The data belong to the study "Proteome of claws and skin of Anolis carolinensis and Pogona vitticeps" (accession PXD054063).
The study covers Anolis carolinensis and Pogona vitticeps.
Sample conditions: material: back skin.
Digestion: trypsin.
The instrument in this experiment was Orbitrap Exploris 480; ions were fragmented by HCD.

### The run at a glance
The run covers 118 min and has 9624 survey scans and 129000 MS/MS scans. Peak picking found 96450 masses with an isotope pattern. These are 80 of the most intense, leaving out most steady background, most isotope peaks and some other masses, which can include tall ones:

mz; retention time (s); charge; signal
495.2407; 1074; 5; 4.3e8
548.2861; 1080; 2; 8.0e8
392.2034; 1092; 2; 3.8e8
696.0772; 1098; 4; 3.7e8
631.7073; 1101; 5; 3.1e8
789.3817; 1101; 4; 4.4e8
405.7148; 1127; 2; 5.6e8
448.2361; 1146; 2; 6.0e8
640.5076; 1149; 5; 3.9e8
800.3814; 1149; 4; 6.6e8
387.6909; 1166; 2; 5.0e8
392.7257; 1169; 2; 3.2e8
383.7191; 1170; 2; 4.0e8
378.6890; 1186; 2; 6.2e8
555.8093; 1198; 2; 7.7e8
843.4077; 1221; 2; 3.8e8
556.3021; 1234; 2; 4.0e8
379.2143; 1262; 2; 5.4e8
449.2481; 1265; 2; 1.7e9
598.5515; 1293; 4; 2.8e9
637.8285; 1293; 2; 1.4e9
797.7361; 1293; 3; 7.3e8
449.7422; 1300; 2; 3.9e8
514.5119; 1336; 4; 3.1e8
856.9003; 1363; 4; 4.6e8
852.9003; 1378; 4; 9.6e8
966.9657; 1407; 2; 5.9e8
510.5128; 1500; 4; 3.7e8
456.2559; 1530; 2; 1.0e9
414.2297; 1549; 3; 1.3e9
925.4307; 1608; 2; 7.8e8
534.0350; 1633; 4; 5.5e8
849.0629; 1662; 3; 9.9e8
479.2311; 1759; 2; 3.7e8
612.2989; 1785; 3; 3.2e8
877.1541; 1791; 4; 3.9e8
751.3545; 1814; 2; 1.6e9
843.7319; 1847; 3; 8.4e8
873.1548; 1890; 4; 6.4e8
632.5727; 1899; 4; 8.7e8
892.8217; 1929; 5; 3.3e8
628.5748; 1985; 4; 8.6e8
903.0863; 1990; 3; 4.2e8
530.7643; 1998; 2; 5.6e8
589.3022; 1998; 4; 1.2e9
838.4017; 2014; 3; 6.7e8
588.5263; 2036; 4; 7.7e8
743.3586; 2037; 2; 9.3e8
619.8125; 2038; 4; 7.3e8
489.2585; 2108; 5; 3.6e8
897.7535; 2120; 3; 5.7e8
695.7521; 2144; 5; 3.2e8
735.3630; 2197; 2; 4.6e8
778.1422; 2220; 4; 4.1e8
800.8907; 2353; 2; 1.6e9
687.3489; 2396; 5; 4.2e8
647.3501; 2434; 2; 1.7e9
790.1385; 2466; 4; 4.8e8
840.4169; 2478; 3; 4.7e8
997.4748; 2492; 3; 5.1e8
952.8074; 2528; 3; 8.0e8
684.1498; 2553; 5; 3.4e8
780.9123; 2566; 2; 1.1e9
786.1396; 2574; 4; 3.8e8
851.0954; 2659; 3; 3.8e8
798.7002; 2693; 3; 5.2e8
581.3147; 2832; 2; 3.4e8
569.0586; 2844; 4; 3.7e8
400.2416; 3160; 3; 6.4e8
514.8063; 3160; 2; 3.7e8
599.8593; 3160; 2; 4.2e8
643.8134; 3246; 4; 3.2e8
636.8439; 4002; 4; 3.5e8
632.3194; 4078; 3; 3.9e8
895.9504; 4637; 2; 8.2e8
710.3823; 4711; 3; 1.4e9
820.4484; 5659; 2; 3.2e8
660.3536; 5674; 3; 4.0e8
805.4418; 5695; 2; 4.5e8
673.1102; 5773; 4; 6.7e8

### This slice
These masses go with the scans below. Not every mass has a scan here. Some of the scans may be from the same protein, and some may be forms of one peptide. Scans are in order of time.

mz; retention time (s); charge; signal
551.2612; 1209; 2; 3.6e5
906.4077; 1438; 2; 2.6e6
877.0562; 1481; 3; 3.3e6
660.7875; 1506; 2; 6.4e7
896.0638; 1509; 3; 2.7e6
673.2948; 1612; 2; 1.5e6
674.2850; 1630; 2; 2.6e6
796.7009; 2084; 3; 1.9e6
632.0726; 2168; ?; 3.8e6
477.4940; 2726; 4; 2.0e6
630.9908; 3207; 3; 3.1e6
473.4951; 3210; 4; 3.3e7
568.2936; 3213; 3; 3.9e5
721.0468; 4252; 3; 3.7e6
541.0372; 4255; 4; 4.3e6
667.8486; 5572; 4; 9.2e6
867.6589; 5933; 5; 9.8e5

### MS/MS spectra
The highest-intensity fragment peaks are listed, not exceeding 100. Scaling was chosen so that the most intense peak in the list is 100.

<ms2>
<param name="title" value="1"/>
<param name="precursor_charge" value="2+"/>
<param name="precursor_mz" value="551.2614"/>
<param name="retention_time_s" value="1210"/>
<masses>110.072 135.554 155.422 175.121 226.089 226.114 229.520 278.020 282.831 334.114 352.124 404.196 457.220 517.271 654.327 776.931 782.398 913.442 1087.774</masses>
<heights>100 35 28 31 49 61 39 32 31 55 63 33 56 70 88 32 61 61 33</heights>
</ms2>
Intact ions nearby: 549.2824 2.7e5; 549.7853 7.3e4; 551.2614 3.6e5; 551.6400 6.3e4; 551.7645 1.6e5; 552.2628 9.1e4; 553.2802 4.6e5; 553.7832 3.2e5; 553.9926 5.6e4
Fragment annotation: y1 at 175.121 | y3 at 404.196 | y4 at 517.271 | y5 at 654.327 | y6 at 782.398 | y7 at 913.442 | y7 2+ at 457.220 | imm. H at 110.072
Peptide call: STMQHLNDR, 99%

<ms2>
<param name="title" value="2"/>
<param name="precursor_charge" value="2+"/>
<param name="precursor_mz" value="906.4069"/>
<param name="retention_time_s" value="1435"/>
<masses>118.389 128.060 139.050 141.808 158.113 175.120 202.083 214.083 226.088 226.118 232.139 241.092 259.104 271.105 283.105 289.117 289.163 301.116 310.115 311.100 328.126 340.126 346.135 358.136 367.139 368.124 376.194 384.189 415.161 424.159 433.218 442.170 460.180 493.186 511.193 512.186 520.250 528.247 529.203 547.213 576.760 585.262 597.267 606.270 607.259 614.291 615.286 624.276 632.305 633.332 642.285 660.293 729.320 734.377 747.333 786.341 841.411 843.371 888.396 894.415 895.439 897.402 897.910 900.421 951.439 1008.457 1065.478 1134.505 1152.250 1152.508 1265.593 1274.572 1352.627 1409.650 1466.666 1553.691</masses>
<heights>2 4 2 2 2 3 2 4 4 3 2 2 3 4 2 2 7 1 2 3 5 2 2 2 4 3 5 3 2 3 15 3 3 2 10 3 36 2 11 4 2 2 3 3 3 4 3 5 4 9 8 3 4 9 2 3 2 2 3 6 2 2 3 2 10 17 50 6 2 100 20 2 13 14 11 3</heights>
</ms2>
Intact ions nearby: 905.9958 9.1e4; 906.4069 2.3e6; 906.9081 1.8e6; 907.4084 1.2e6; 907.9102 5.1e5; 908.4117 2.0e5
Fragment annotation: y1 at 175.120 | y2 at 232.139 | y3 at 289.163 | y4 at 376.194 | y5 at 433.218 | y6 at 520.250 | y7 at 633.332 | y8 at 734.377 | y9 at 894.415 | y10 at 951.439 | y11 at 1008.457 | y12 at 1065.478 | y13 at 1152.508 | y13 2+ at 576.760 | y14 at 1265.593 | y15 at 1352.627 | y16 at 1409.650 | y17 at 1466.666 | y18 at 1553.691 | b4 at 259.104 | b5 at 346.135 | b7 at 460.180 | b8 at 547.213 | b9 at 660.293 | b10 at 747.333 | y13-H2O at 1134.505 | b4-H2O at 241.092 | b5-H2O at 328.126 | b7-H2O at 442.170 | b8-H2O at 529.203 | b9-H2O at 642.285 | b10-H2O at 729.320 | b11-H2O at 786.341 | b12-H2O at 843.371 | a9 at 632.305 | parent-H2O 2+ at 897.402 | GGS internal at 202.083 | GGSS internal at 289.117 | parent-H2O 2+ isotope at 897.910
Peptide call: GGGSSGGSISGGGC[Carbamidomethyl]TISGSGGR, 99%

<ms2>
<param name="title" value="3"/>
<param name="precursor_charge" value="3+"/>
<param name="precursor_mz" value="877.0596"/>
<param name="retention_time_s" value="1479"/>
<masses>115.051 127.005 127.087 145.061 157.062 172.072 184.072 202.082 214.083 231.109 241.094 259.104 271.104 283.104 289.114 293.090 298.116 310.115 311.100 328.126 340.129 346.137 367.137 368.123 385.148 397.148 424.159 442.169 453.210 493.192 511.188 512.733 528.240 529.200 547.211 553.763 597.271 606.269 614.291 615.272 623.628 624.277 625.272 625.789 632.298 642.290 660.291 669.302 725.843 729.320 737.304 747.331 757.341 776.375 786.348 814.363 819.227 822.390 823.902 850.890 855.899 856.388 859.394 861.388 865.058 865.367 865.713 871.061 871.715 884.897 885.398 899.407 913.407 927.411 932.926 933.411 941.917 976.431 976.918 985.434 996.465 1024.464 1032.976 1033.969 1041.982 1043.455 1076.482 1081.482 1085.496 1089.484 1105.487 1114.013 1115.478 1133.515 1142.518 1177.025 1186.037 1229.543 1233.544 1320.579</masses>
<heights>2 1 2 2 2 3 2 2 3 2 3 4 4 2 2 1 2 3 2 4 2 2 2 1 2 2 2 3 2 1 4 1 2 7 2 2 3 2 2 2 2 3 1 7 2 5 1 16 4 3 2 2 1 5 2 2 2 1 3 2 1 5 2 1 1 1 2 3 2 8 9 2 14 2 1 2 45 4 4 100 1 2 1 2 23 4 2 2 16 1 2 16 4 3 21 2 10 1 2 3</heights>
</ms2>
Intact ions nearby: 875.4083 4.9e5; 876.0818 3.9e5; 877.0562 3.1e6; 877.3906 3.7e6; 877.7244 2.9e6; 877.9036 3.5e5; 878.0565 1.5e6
Fragment annotation: y12 2+ at 553.763 | y14 2+ at 625.789 | y19 2+ at 884.897 | y20 2+ at 913.407 | y21 2+ at 941.917 | y25 2+ at 1114.013 | y26 2+ at 1142.518 | b2 at 115.051 | b3 at 202.082 | b4 at 289.114 | b5 at 346.137 | b10 at 747.331 | y12-NH3 at 1089.484 | y14-NH3 at 1233.544 | y21-NH3 2+ at 933.411 | y25-NH3 2+ at 1105.487 | y26-H2O 2+ at 1133.515 | b3-H2O at 184.072 | b4-H2O at 271.104 | b5-H2O at 328.126 | b6-H2O at 385.148 | b10-H2O at 729.320 | b11-H2O at 786.348 | parent-H2O 3+ at 871.061 | GGG internal at 172.072 | SGGG internal at 259.104 | y19 2+ isotope at 885.398
Peptide call: GGSSGGSISGGGC[Carbamidomethyl]TISGSGGRVC[Carbamidomethyl]GGGGGSSR, 80%; or something else, 20%

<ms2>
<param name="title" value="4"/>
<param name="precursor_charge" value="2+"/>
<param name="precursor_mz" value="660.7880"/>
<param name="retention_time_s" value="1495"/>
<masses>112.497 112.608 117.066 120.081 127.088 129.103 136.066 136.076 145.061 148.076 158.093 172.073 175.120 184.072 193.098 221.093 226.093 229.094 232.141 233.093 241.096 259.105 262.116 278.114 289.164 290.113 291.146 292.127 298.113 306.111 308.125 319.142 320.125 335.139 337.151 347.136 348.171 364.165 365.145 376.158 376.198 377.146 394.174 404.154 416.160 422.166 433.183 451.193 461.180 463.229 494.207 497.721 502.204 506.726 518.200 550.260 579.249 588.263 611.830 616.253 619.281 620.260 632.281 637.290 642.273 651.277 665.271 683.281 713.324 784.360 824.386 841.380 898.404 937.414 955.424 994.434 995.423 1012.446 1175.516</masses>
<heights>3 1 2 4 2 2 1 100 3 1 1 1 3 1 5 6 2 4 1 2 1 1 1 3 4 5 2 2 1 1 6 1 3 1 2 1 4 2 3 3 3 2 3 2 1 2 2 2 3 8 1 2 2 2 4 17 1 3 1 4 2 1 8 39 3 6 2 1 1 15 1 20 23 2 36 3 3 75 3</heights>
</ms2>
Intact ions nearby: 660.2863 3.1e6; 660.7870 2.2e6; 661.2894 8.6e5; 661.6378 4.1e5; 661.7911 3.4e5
Fragment annotation: y1 at 175.120 | y2 at 232.141 | y3 at 289.164 | y4 at 376.198 | y5 at 463.229 | y6 at 550.260 | y7 at 637.290 | y8 at 784.360 | y9 at 841.380 | y10 at 898.404 | y11 at 955.424 | y12 at 1012.446 | y12 2+ at 506.726 | y13 at 1175.516 | y13 2+ at 588.263 | b2 at 145.061 | b3 at 308.125 | b4 at 365.145 | b5 at 422.166 | b8 at 683.281 | y1-NH3 at 158.093 | y7-H2O at 619.281 | y7-NH3 at 620.260 | y11-H2O at 937.414 | y12-H2O at 994.434 | y12-NH3 at 995.423 | y12-H2O 2+ at 497.721 | y13-H2O 2+ at 579.249 | b3-H2O at 290.113 | b4-H2O at 347.136 | b5-H2O at 404.154 | b6-H2O at 461.180 | b7-H2O at 518.200 | b8-H2O at 665.271 | a2 at 117.066 | a4 at 337.151 | a5 at 394.174 | parent-H2O 2+ at 651.277 | GGG internal at 172.073 | GY-CO internal at 193.098 | GY internal at 221.093 | GGGG internal at 229.094 | GYG internal at 278.114 | GFS internal at 292.127 | GGGF internal at 319.142 | GYGG internal at 335.139 | imm. F at 120.081 | imm. Y at 136.076
Peptide call: SGYGGGGFSSSSGGR picked at isotope +1, 99%

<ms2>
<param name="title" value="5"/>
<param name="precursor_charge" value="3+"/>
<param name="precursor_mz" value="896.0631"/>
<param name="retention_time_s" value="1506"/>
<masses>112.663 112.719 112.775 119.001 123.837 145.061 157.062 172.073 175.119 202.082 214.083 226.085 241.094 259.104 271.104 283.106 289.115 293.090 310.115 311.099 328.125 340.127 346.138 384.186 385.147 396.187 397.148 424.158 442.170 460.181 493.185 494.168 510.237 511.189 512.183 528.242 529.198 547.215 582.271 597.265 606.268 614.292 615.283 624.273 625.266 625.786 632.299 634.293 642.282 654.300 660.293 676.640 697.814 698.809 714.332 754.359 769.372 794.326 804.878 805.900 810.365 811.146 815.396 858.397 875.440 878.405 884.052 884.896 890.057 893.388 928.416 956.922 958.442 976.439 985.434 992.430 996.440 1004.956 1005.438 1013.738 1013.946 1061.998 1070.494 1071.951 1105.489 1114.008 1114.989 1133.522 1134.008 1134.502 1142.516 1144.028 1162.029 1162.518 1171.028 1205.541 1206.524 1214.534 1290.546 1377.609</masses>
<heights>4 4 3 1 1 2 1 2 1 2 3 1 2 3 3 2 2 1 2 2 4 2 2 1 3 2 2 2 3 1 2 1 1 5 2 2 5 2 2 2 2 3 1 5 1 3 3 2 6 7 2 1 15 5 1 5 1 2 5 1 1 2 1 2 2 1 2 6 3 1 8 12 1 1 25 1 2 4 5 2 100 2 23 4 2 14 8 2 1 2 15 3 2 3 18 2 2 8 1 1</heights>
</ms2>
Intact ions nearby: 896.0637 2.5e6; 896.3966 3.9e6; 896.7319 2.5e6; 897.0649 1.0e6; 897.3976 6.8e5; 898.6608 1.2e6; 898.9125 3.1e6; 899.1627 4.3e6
Against scan 2, this peptide measures about 874.37 Da heavier. The peaks in common include scan 2's b4, b5, b7, b8, b9 and y1. Shifted by that mass, divided by the ion's charge: scan 2's y13 2+ to 1013.946 (y23 2+ here).
Fragment annotation: y1 at 175.119 | y8 at 634.293 | y9 at 794.326 | y10 at 893.388 | y13 2+ at 582.271 | y14 2+ at 625.786 | y15 2+ at 654.300 | y16 2+ at 697.814 | y17 2+ at 754.359 | y18 2+ at 804.878 | y19 2+ at 884.896 | y23 2+ at 1013.946 | y24 2+ at 1070.494 | y25 2+ at 1114.008 | y26 2+ at 1142.516 | y27 2+ at 1171.028 | y28 2+ at 1214.534 | b3 at 172.073 | b4 at 259.104 | b5 at 346.138 | b7 at 460.181 | b8 at 547.215 | b9 at 660.293 | y15-NH3 at 1290.546 | y16-NH3 at 1377.609 | y23-H2O 2+ at 1004.956 | y23-NH3 2+ at 1005.438 | y25-NH3 2+ at 1105.489 | y26-H2O 2+ at 1133.522 | y26-NH3 2+ at 1134.008 | y27-H2O 2+ at 1162.029 | y27-NH3 2+ at 1162.518 | y28-H2O 2+ at 1205.541 | b4-H2O at 241.094 | b5-H2O at 328.125 | b6-H2O at 385.147 | b7-H2O at 442.170 | b8-H2O at 529.198 | b9-H2O at 642.282 | a9 at 632.299 | parent-H2O 3+ at 890.057 | GS internal at 145.061 | GGS internal at 202.082 | GGSS internal at 289.115 | y26-NH3 2+ isotope at 1134.502
Peptide call: GGGSSGGSISGGGC[Carbamidomethyl]TISGSGGRVC[Carbamidomethyl]GGGGGSSR, 98%

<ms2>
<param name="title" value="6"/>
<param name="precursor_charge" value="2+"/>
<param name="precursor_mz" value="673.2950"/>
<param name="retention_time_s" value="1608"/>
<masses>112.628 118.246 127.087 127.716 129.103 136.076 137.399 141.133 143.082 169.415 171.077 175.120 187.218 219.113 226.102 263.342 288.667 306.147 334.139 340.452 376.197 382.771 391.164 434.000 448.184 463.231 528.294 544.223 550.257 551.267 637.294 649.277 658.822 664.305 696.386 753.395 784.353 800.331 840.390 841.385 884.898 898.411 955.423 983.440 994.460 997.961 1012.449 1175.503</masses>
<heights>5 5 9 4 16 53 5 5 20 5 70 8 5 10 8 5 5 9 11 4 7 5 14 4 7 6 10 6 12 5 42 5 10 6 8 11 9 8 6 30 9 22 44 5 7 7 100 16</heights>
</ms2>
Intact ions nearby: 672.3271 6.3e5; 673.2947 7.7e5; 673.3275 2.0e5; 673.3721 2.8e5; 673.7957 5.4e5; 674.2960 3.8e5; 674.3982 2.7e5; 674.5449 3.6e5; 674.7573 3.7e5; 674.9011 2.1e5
Fragment annotation: y1 at 175.120 | y4 at 376.197 | y5 at 463.231 | y6 at 550.257 | y7 at 637.294 | y8 at 784.353 | y9 at 841.385 | y10 at 898.411 | y11 at 955.423 | y12 at 1012.449 | y13 at 1175.503 | b2 at 171.077 | b3 at 334.139 | b4 at 391.164 | b5 at 448.184 | b7-H2O at 544.223 | a2 at 143.082 | a3 at 306.147 | imm. Y at 136.076
Peptide call: [Delta:H(2)C(2)]-SGYGGGGFSSSSGGR, 85%; or something else, 15%

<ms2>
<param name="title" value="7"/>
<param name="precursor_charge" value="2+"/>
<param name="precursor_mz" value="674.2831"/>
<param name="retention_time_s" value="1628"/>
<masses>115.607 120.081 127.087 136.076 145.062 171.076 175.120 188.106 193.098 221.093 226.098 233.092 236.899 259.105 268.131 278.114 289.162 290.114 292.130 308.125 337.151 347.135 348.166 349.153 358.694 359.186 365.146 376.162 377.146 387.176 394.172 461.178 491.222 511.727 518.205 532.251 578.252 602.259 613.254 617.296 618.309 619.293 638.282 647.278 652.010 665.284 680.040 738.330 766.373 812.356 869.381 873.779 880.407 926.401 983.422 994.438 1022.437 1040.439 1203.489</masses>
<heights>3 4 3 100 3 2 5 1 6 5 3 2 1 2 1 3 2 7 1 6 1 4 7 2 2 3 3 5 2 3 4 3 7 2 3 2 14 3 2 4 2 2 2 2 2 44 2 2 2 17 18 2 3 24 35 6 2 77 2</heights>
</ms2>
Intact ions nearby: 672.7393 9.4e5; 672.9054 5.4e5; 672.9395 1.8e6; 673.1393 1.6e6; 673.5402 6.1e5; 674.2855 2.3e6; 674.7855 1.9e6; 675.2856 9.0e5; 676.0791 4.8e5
Fragment annotation: y1 at 175.120 | y3 at 289.162 | y5 at 491.222 | y6 at 578.252 | y7 at 665.284 | y8 at 812.356 | y9 at 869.381 | y10 at 926.401 | y11 at 983.422 | y12 at 1040.439 | y13 at 1203.489 | y13 2+ at 602.259 | b2 at 145.062 | b3 at 308.125 | b4 at 365.146 | y7-H2O at 647.278 | y12-H2O at 1022.437 | y12-H2O 2+ at 511.727 | b3-H2O at 290.114 | b4-H2O at 347.135 | b6-H2O at 461.178 | b7-H2O at 518.205 | a4 at 337.151 | GY-CO internal at 193.098 | GY internal at 221.093 | GYG internal at 278.114 | GFS internal at 292.130 | GGFS internal at 349.153 | imm. F at 120.081 | imm. Y at 136.076
Peptide call: SGYGGGGFSSS[Formyl]SGGR, 45%; or SGYGGGGFSSSS[Formyl]GGR, 45%

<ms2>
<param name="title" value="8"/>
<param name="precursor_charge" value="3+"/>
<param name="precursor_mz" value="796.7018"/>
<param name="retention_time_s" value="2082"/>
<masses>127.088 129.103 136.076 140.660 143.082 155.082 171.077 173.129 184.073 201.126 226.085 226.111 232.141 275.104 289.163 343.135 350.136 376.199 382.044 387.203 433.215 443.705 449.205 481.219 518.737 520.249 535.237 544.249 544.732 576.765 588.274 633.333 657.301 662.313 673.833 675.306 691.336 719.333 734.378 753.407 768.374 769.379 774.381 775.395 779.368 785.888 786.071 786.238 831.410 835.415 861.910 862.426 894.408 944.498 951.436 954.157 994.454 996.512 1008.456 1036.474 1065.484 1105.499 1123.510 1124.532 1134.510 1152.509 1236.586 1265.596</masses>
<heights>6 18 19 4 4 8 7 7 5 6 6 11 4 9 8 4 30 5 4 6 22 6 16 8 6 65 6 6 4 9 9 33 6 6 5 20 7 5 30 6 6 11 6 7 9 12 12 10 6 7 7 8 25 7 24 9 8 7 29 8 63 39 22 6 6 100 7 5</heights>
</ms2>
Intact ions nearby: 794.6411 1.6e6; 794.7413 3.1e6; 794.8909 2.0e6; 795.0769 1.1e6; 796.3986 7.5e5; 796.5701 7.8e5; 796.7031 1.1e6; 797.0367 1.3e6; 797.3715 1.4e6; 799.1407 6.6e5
Against scan 2, this peptide measures about 576.28 Da heavier. Recurring here: scan 2's y8, y9, y10, y11, y12, y13, y13 2+ and y14. Shifted by that mass: that scan's b7 to 1036.474 (b12 here), b8 to 1123.510 (b13 here), b9 to 1236.586 (b14 here).
Fragment annotation: y2 at 232.141 | y3 at 289.163 | y4 at 376.199 | y5 at 433.215 | y6 at 520.249 | y7 at 633.333 | y8 at 734.378 | y9 at 894.408 | y10 at 951.436 | y11 at 1008.456 | y12 at 1065.484 | y13 at 1152.509 | y13 2+ at 576.765 | y14 at 1265.596 | b3 at 350.136 | b4 at 449.205 | b7 at 691.336 | b12 at 1036.474 | b12 2+ at 518.737 | b13 at 1123.510 | b14 at 1236.586 | b15 2+ at 662.313 | b17 2+ at 719.333 | y13-H2O at 1134.510 | b2-H2O at 275.104 | b11-H2O 2+ at 481.219 | b13-H2O at 1105.499 | SI-CO internal at 173.129 | SI internal at 201.126 | imm. Y at 136.076
Peptide call: [Acetyl]-SYGVKGGGSSGGSISGGGC[Carbamidomethyl]TISGSGGR, 99%

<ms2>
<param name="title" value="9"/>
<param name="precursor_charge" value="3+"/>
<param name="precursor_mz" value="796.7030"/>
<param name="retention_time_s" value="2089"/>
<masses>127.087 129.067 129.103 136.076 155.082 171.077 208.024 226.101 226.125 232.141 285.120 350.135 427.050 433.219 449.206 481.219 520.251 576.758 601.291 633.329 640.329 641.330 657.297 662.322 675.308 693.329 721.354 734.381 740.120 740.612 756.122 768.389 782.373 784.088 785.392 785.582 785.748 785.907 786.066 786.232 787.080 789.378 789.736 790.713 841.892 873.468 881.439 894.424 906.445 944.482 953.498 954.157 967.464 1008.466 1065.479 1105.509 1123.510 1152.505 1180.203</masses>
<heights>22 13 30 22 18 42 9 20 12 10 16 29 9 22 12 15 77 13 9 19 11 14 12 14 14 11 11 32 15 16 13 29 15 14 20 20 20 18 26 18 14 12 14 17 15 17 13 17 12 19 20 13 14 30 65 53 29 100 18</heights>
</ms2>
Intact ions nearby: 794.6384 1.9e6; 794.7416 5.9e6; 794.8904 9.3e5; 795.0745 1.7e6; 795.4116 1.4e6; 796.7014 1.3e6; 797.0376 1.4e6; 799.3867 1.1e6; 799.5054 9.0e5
The same precursor as scan 8 and at about the same time. Recurring here: scan 8's y6, y7, y8, y9, y11, y12, y13 and y13 2+.
Fragment annotation: y2 at 232.141 | y5 at 433.219 | y6 at 520.251 | y7 at 633.329 | y8 at 734.381 | y9 at 894.424 | y11 at 1008.466 | y12 at 1065.479 | y13 at 1152.505 | y13 2+ at 576.758 | b3 at 350.135 | b4 at 449.206 | b13 at 1123.510 | b15 2+ at 662.322 | b11-H2O 2+ at 481.219 | b13-H2O at 1105.509 | parent-H2O 3+ at 790.713 | imm. Y at 136.076
Peptide call: [Acetyl]-SYGVKGGGSSGGSISGGGC[Carbamidomethyl]TISGSGGR, 90%

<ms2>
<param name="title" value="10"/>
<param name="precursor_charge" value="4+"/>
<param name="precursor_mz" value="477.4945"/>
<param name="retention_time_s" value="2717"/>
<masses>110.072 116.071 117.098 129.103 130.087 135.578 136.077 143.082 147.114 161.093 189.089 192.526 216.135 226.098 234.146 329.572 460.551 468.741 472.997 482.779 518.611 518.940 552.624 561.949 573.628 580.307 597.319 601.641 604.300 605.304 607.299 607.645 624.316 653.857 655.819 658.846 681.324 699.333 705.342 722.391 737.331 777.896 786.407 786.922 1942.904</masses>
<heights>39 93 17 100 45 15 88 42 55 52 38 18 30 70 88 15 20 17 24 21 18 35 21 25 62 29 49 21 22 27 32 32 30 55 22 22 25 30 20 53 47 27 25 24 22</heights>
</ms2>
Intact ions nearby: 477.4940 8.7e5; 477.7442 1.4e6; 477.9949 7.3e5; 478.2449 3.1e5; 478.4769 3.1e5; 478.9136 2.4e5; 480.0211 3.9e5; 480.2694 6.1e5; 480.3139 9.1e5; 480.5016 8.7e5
Fragment annotation: y1 at 147.114 | y2 at 234.146 | y8 2+ at 482.779 | y10 2+ at 597.319 | y11 2+ at 653.857 | y12 2+ at 722.391 | y13 2+ at 786.407 | y14 3+ at 573.628 | y15 3+ at 607.299 | b2 at 189.089 | b12 2+ at 699.333 | y1-H2O at 129.103 | y1-NH3 at 130.087 | y2-H2O at 216.135 | y13-NH3 2+ at 777.896 | a2 at 161.093 | parent-H2O 4+ at 472.997 | imm. H at 110.072 | imm. Y at 136.077
Peptide call: STM[Oxidation]QHLNDRLANYLSK, 99%

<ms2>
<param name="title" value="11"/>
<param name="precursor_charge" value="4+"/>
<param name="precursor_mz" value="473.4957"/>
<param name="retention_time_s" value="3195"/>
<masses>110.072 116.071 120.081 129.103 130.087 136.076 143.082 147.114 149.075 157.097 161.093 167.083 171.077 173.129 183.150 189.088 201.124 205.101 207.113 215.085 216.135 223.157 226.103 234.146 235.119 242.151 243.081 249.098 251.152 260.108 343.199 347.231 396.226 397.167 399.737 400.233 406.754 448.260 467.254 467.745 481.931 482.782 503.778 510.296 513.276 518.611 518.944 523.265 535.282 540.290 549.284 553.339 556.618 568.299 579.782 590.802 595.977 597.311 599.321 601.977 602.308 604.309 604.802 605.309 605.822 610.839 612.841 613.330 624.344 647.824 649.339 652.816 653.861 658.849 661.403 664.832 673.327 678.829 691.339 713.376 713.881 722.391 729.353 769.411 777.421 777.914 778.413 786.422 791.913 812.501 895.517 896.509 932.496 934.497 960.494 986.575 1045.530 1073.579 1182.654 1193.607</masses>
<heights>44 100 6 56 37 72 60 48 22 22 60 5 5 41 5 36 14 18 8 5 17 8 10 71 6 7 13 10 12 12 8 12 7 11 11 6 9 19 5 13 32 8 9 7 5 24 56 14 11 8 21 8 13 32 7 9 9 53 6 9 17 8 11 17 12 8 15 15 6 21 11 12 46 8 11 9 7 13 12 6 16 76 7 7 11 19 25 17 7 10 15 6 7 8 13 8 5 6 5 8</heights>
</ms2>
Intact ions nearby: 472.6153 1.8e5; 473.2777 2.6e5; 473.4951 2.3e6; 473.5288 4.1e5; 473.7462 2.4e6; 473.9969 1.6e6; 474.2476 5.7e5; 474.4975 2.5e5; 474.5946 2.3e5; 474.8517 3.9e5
Against scan 10, the neutral mass is about 16.00 Da lighter. The peaks in common include that scan's b2, y1, y2, y8 2+, y11 2+, y12 2+ and y13 2+. Moved by the same mass, divided by the ion's charge: that scan's b12 2+ to 691.339, y14 3+ to 568.299, y15 3+ to 601.977.
Fragment annotation: y1 at 147.114 | y2 at 234.146 | y3 at 347.231 | y4 at 510.296 | y5 at 624.344 | y8 2+ at 482.782 | y11 2+ at 653.861 | y12 2+ at 722.391 | y12 3+ at 481.931 | y13 2+ at 786.422 | y14 3+ at 568.299 | y15 3+ at 601.977 | b2 at 189.088 | b12 2+ at 691.339 | y1-H2O at 129.103 | y1-NH3 at 130.087 | y2-H2O at 216.135 | y7-NH3 2+ at 396.226 | y12-NH3 2+ at 713.881 | y13-H2O 2+ at 777.421 | y13-NH3 2+ at 777.914 | b2-H2O at 171.077 | a2 at 161.093 | LS-CO internal at 173.129 | LS internal at 201.124 | HL-CO internal at 223.157 | HL internal at 251.152 | MQ internal at 260.108 | MQH internal at 397.167 | imm. H at 110.072 | imm. Y at 136.076 | y15 3+ isotope at 602.308 | y13-NH3 2+ isotope at 778.413
Peptide call: STMQHLNDRLANYLSK, 99%
Probably co-isolated: LQTPIISIEPHSTAVRK, charge 4, m/z 473.28; its peaks: b2 at 242.151 | b3 at 343.199 | b5 at 553.339 | y6 at 661.403 | y8 at 895.517

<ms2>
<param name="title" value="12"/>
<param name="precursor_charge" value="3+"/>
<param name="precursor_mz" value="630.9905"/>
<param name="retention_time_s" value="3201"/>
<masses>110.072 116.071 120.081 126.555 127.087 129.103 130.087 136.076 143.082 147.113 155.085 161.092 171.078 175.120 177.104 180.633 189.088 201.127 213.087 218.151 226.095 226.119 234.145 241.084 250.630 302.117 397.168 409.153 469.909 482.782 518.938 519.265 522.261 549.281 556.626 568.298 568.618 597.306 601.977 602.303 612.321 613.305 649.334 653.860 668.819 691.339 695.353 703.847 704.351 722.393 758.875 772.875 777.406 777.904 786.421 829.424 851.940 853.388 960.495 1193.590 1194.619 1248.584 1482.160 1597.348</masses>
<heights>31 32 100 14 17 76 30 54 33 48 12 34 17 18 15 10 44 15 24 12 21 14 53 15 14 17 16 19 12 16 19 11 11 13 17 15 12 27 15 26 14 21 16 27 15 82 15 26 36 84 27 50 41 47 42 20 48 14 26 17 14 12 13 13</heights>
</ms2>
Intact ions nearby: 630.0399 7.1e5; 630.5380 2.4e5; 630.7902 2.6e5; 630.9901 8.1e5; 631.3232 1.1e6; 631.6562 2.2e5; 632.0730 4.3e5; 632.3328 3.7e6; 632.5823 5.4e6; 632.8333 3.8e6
Same neutral mass as scan 11, at another charge and at about the same time. Shared peaks include scan 11's y1, y2, y8 2+, y11 2+, y12 2+, y13 2+, y14 3+ and y15 3+.
Fragment annotation: y1 at 147.113 | y2 at 234.145 | y8 2+ at 482.782 | y11 2+ at 653.860 | y12 2+ at 722.393 | y13 2+ at 786.421 | y14 2+ at 851.940 | y14 3+ at 568.298 | y15 3+ at 601.977 | b2 at 189.088 | b12 2+ at 691.339 | b13 2+ at 772.875 | b14 2+ at 829.424 | y1-H2O at 129.103 | y1-NH3 at 130.087 | y13-H2O 2+ at 777.406 | y13-NH3 2+ at 777.904 | b2-H2O at 171.078 | b3-H2O at 302.117 | a2 at 161.092 | MQH internal at 397.168 | imm. H at 110.072 | imm. Y at 136.076
Peptide call: STMQHLNDRLANYLSK, 99%

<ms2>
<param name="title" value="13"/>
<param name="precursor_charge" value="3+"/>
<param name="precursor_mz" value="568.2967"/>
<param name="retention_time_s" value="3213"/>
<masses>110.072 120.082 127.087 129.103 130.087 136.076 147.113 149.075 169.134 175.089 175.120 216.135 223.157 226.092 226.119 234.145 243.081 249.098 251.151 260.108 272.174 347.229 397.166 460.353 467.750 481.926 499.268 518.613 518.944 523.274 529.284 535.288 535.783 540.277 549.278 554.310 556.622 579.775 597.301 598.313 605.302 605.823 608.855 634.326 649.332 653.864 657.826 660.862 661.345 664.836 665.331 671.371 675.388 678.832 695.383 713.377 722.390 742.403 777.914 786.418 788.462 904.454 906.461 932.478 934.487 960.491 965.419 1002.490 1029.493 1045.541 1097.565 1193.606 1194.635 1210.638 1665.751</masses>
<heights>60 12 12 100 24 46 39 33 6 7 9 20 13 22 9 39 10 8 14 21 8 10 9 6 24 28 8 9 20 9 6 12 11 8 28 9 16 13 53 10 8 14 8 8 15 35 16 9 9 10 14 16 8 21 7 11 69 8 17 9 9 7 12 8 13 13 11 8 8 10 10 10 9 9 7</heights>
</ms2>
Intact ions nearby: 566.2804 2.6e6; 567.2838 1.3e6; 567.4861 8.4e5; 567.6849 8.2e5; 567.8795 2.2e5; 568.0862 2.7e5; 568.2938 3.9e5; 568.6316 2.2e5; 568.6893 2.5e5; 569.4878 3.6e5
Relative to scan 12, this peptide measures about 188.08 Da lighter. The peaks in common include that scan's y1, y2, y11 2+, y12 2+ and y13 2+. Shifted by that mass, divided by the ion's charge: that scan's b12 2+ to 597.301 (b10 2+ here), b13 2+ to 678.832 (b11 2+ here).
Fragment annotation: y1 at 147.113 | y2 at 234.145 | y3 at 347.229 | y6 at 695.383 | y11 2+ at 653.864 | y12 2+ at 722.390 | y13 2+ at 786.418 | b2 at 260.108 | b3 at 397.166 | b9 2+ at 540.277 | b10 at 1193.606 | b10 2+ at 597.301 | b11 2+ at 678.832 | y1-H2O at 129.103 | y1-NH3 at 130.087 | y2-H2O at 216.135 | y12-H2O 2+ at 713.377 | y13-NH3 2+ at 777.914 | b2-NH3 at 243.081 | HL-CO internal at 223.157 | HL internal at 251.151 | LNDR internal at 499.268 | imm. H at 110.072 | imm. Y at 136.076
Peptide call: MQHLNDRLANYLSK, 99%

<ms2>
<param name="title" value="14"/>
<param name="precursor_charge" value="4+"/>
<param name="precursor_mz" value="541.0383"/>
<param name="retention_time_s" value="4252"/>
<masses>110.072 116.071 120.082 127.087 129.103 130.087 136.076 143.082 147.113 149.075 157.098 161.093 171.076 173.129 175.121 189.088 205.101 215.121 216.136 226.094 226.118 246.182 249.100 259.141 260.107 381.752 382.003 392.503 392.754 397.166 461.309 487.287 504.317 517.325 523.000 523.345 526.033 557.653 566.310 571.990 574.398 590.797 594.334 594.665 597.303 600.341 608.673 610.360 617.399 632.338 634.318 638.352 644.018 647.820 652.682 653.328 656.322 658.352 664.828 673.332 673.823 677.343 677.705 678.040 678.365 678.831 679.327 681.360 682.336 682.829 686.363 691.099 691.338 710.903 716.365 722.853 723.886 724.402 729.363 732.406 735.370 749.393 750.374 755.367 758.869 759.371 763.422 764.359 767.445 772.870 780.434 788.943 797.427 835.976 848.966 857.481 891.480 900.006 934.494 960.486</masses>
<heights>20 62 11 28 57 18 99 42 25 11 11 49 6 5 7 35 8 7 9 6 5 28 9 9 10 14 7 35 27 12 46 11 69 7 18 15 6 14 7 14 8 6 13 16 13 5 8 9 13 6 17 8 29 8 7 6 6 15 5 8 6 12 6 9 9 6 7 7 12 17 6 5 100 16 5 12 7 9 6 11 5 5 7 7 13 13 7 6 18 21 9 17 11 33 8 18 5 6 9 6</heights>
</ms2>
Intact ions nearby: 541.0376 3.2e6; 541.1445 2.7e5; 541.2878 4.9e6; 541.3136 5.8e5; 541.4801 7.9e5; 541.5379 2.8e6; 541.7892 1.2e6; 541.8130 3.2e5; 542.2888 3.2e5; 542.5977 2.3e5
Relative to scan 11, this peptide measures about 270.17 Da heavier. Recurring here: that scan's b2, b12 2+ and y1. Moved by the same mass, divided by the ion's charge: scan 11's y2 to 504.317 (y4 here), y3 to 617.399 (y5 here), y11 2+ to 788.943 (y13 2+ here), y12 2+ to 857.481 (y14 2+ here), y12 3+ to 571.990 (y14 3+ here).
Fragment annotation: y1 at 147.113 | y2 at 246.182 | y4 at 504.317 | y5 at 617.399 | y12 2+ at 732.406 | y13 2+ at 788.943 | y14 2+ at 857.481 | y14 3+ at 571.990 | y16 3+ at 658.352 | b2 at 189.088 | b11 2+ at 634.318 | b12 2+ at 691.338 | b13 2+ at 772.870 | y1-H2O at 129.103 | y1-NH3 at 130.087 | y4-NH3 at 487.287 | y12-NH3 2+ at 723.886 | y13-NH3 2+ at 780.434 | y14-NH3 2+ at 848.966 | b2-H2O at 171.076 | b12-H2O 2+ at 682.336 | b12-NH3 2+ at 682.829 | b13-NH3 2+ at 764.359 | a2 at 161.093 | SK[Carbamyl] internal at 259.141 | MQ internal at 260.107 | MQH internal at 397.166 | imm. H at 110.072 | imm. Y at 136.076
Peptide call: STMQHLNDRLANYLSK[Carbamyl]VK, 90%

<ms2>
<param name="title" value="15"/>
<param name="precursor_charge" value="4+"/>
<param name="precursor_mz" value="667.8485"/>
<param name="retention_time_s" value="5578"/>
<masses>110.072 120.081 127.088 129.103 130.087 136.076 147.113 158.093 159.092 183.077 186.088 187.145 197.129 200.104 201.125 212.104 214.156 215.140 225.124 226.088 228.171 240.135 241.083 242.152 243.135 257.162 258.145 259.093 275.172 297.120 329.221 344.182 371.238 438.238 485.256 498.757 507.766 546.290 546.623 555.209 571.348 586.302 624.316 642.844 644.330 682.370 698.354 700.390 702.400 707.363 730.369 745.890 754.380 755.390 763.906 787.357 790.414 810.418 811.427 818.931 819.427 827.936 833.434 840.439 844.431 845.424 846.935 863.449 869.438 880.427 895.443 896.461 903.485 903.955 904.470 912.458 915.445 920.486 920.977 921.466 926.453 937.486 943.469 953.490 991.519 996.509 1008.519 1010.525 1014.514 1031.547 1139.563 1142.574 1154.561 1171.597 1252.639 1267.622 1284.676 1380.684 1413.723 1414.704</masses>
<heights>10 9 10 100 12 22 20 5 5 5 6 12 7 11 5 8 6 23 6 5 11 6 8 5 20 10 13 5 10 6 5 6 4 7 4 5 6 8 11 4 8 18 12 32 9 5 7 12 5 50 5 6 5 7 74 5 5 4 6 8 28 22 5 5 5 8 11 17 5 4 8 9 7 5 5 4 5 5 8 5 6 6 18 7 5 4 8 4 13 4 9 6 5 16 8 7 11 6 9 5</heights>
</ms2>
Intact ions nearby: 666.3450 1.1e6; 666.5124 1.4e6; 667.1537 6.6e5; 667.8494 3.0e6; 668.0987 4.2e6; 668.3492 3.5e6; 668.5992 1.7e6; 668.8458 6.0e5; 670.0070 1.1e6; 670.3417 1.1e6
Fragment annotation: y1 at 147.113 | y2 at 275.172 | y3 at 438.238 | y4 at 624.316 | y6 at 895.443 | y7 at 1008.519 | y8 at 1171.597 | y8 2+ at 586.302 | y9 at 1284.676 | y9 2+ at 642.844 | y10 at 1413.723 | y10 2+ at 707.363 | y11 2+ at 763.906 | y12 2+ at 827.936 | y13 2+ at 863.449 | y14 2+ at 920.486 | b2 at 228.171 | b3 at 329.221 | b5 at 571.348 | b6 at 700.390 | b8 at 943.469 | b9 at 1014.514 | b9 2+ at 507.766 | b10 at 1142.574 | y1-H2O at 129.103 | y1-NH3 at 130.087 | y2-H2O at 257.162 | y2-NH3 at 258.145 | y8-NH3 at 1154.561 | y10-H2O 2+ at 698.354 | y11-NH3 2+ at 755.390 | y12-H2O 2+ at 818.931 | y12-NH3 2+ at 819.427 | b6-H2O at 682.370 | b7-H2O at 811.427 | b8-NH3 at 926.453 | b9-H2O at 996.509 | b9-H2O 2+ at 498.757 | b20-H2O 2+ at 1252.639 | NA-CO internal at 158.093 | NA internal at 186.088 | TL-CO internal at 187.145 | TL-H2O internal at 197.129 | AQ internal at 200.104 | QL-CO internal at 214.156 | TL internal at 215.140 | LE-H2O internal at 225.124 | EE-H2O internal at 241.083 | QL internal at 242.152 | LE internal at 243.135 | EE internal at 259.093 | TLE internal at 344.182 | imm. Y at 136.076 | imm. W at 159.092
Peptide call: VKTLEEENAQLEIYIRDWYQK, 99%

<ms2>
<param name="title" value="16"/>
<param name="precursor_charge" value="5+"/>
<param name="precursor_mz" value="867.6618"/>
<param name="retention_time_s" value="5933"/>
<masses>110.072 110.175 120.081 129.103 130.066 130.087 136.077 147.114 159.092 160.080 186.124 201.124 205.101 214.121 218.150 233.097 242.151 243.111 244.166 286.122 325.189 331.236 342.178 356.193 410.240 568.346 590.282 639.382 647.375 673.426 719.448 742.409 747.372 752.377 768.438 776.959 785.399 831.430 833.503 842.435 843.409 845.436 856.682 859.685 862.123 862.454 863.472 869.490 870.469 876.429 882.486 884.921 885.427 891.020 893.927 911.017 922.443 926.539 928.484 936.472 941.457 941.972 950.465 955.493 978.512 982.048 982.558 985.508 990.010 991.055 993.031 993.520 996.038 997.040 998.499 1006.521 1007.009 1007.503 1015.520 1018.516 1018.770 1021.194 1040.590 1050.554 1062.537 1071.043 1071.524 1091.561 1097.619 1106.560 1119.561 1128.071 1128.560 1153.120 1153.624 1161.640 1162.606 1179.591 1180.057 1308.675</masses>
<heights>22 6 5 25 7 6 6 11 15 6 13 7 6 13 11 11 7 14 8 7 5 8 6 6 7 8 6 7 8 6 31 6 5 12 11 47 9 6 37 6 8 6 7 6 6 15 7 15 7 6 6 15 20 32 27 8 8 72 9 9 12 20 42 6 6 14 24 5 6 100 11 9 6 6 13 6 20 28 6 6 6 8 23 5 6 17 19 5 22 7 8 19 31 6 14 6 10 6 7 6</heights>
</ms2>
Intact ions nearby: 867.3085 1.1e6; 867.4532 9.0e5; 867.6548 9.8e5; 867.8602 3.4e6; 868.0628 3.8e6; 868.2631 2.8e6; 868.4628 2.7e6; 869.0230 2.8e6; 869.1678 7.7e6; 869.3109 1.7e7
Fragment annotation: y1 at 147.114 | y2 at 218.150 | y3 at 331.236 | y6 at 673.426 | y13 2+ at 719.448 | y14 2+ at 776.959 | y15 2+ at 833.503 | y16 2+ at 891.020 | y17 2+ at 926.539 | y18 2+ at 991.055 | y19 2+ at 1040.590 | y20 2+ at 1097.619 | y21 2+ at 1161.640 | b2 at 233.097 | b8 at 922.443 | b14 2+ at 843.409 | b15 2+ at 893.927 | b16 2+ at 950.465 | b17 2+ at 1007.009 | b18 2+ at 1071.043 | b19 2+ at 1128.071 | b19 3+ at 752.377 | b20 3+ at 785.399 | y1-H2O at 129.103 | y1-NH3 at 130.087 | y2-NH3 at 201.124 | y14-NH3 2+ at 768.438 | y18-H2O 2+ at 982.048 | y18-NH3 2+ at 982.558 | y21-NH3 2+ at 1153.120 | b3-H2O at 286.122 | b15-H2O 2+ at 884.921 | b16-H2O 2+ at 941.457 | b17-NH3 2+ at 998.499 | b18-NH3 2+ at 1062.537 | b19-NH3 2+ at 1119.561 | a2 at 205.101 | NV-CO internal at 186.124 | NV internal at 214.121 | LQ internal at 242.151 | QN internal at 243.111 | QNV internal at 342.178 | LQN internal at 356.193 | imm. F at 120.081 | imm. Y at 136.077 | b15-H2O 2+ isotope at 885.427 | b17 2+ isotope at 1007.503 | y21-NH3 2+ isotope at 1153.624
Peptide call: MTADDFKLKYQTENTLLQNVEADIN[Deamidated]GLRPLLDQLTLAK, 90%

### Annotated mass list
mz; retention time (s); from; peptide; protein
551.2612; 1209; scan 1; STMQHLNDR; Keratin, type I cytoskeletal 15-like (A0ABM5GRS4) (or a close relative)
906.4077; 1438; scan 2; GGGSSGGSISGGGC[Carbamidomethyl]TISGSGGR; Keratin, type I cytoskeletal 15-like (A0ABM5GRS4) (or a close relative)
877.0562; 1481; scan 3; GGSSGGSISGGGC[Carbamidomethyl]TISGSGGRVC[Carbamidomethyl]GGGGGSSR (uncertain); Keratin, type I cytoskeletal 15-like (A0ABM5GRS4) (or a close relative), if the peptide is right
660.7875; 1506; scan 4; SGYGGGGFSSSSGGR picked at isotope +1; Keratin, type I cytoskeletal 15-like (A0ABM5GRS4) (or a close relative)
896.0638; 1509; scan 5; GGGSSGGSISGGGC[Carbamidomethyl]TISGSGGRVC[Carbamidomethyl]GGGGGSSR; Keratin, type I cytoskeletal 15-like (A0ABM5GRS4) (or a close relative)
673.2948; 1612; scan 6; [Delta:H(2)C(2)]-SGYGGGGFSSSSGGR; Keratin, type I cytoskeletal 15-like (A0ABM5GRS4) (or a close relative)
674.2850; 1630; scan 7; SGYGGGGFSSS[Formyl]SGGR (site uncertain); Keratin, type I cytoskeletal 15-like (A0ABM5GRS4) (or a close relative)
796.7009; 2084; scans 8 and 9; [Acetyl]-SYGVKGGGSSGGSISGGGC[Carbamidomethyl]TISGSGGR; Keratin, type I cytoskeletal 15-like (A0ABM5GRS4) (or a close relative)
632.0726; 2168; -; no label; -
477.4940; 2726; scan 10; STM[Oxidation]QHLNDRLANYLSK; Keratin, type I cytoskeletal 15-like (A0ABM5GRS4) (or a close relative)
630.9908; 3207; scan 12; STMQHLNDRLANYLSK; Keratin, type I cytoskeletal 15-like (A0ABM5GRS4) (or a close relative)
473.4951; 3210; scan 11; STMQHLNDRLANYLSK; Keratin, type I cytoskeletal 15-like (A0ABM5GRS4) (or a close relative)
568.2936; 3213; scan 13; MQHLNDRLANYLSK; Keratin, type I cytoskeletal 15-like (A0ABM5GRS4) (or a close relative)
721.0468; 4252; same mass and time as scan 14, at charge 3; STMQHLNDRLANYLSK[Carbamyl]VK; Keratin, type I cytoskeletal 15-like (A0ABM5GRS4) (or a close relative)
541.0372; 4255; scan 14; STMQHLNDRLANYLSK[Carbamyl]VK; Keratin, type I cytoskeletal 15-like (A0ABM5GRS4) (or a close relative)
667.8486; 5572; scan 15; VKTLEEENAQLEIYIRDWYQK; Keratin, type I cytoskeletal 15-like (A0ABM5GRS4) (or a close relative)
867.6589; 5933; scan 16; MTADDFKLKYQTENTLLQNVEADIN[Deamidated]GLRPLLDQLTLAK; Keratin, type I cytoskeletal 15-like (A0ABM5GRS4) (or a close relative)

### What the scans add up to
- Scans 1, 2, 4, 5, 6, 7, 8, 9, 10, 11, 12, 13, 14, 15 and 16: 10 peptides of Keratin, type I cytoskeletal 15-like (LOC110074853, A0ABM5GRS4). These scans cover residues 2-38, 59-73, 163-199 and 242-279 of its 619 residues. Scan 3 may belong here too.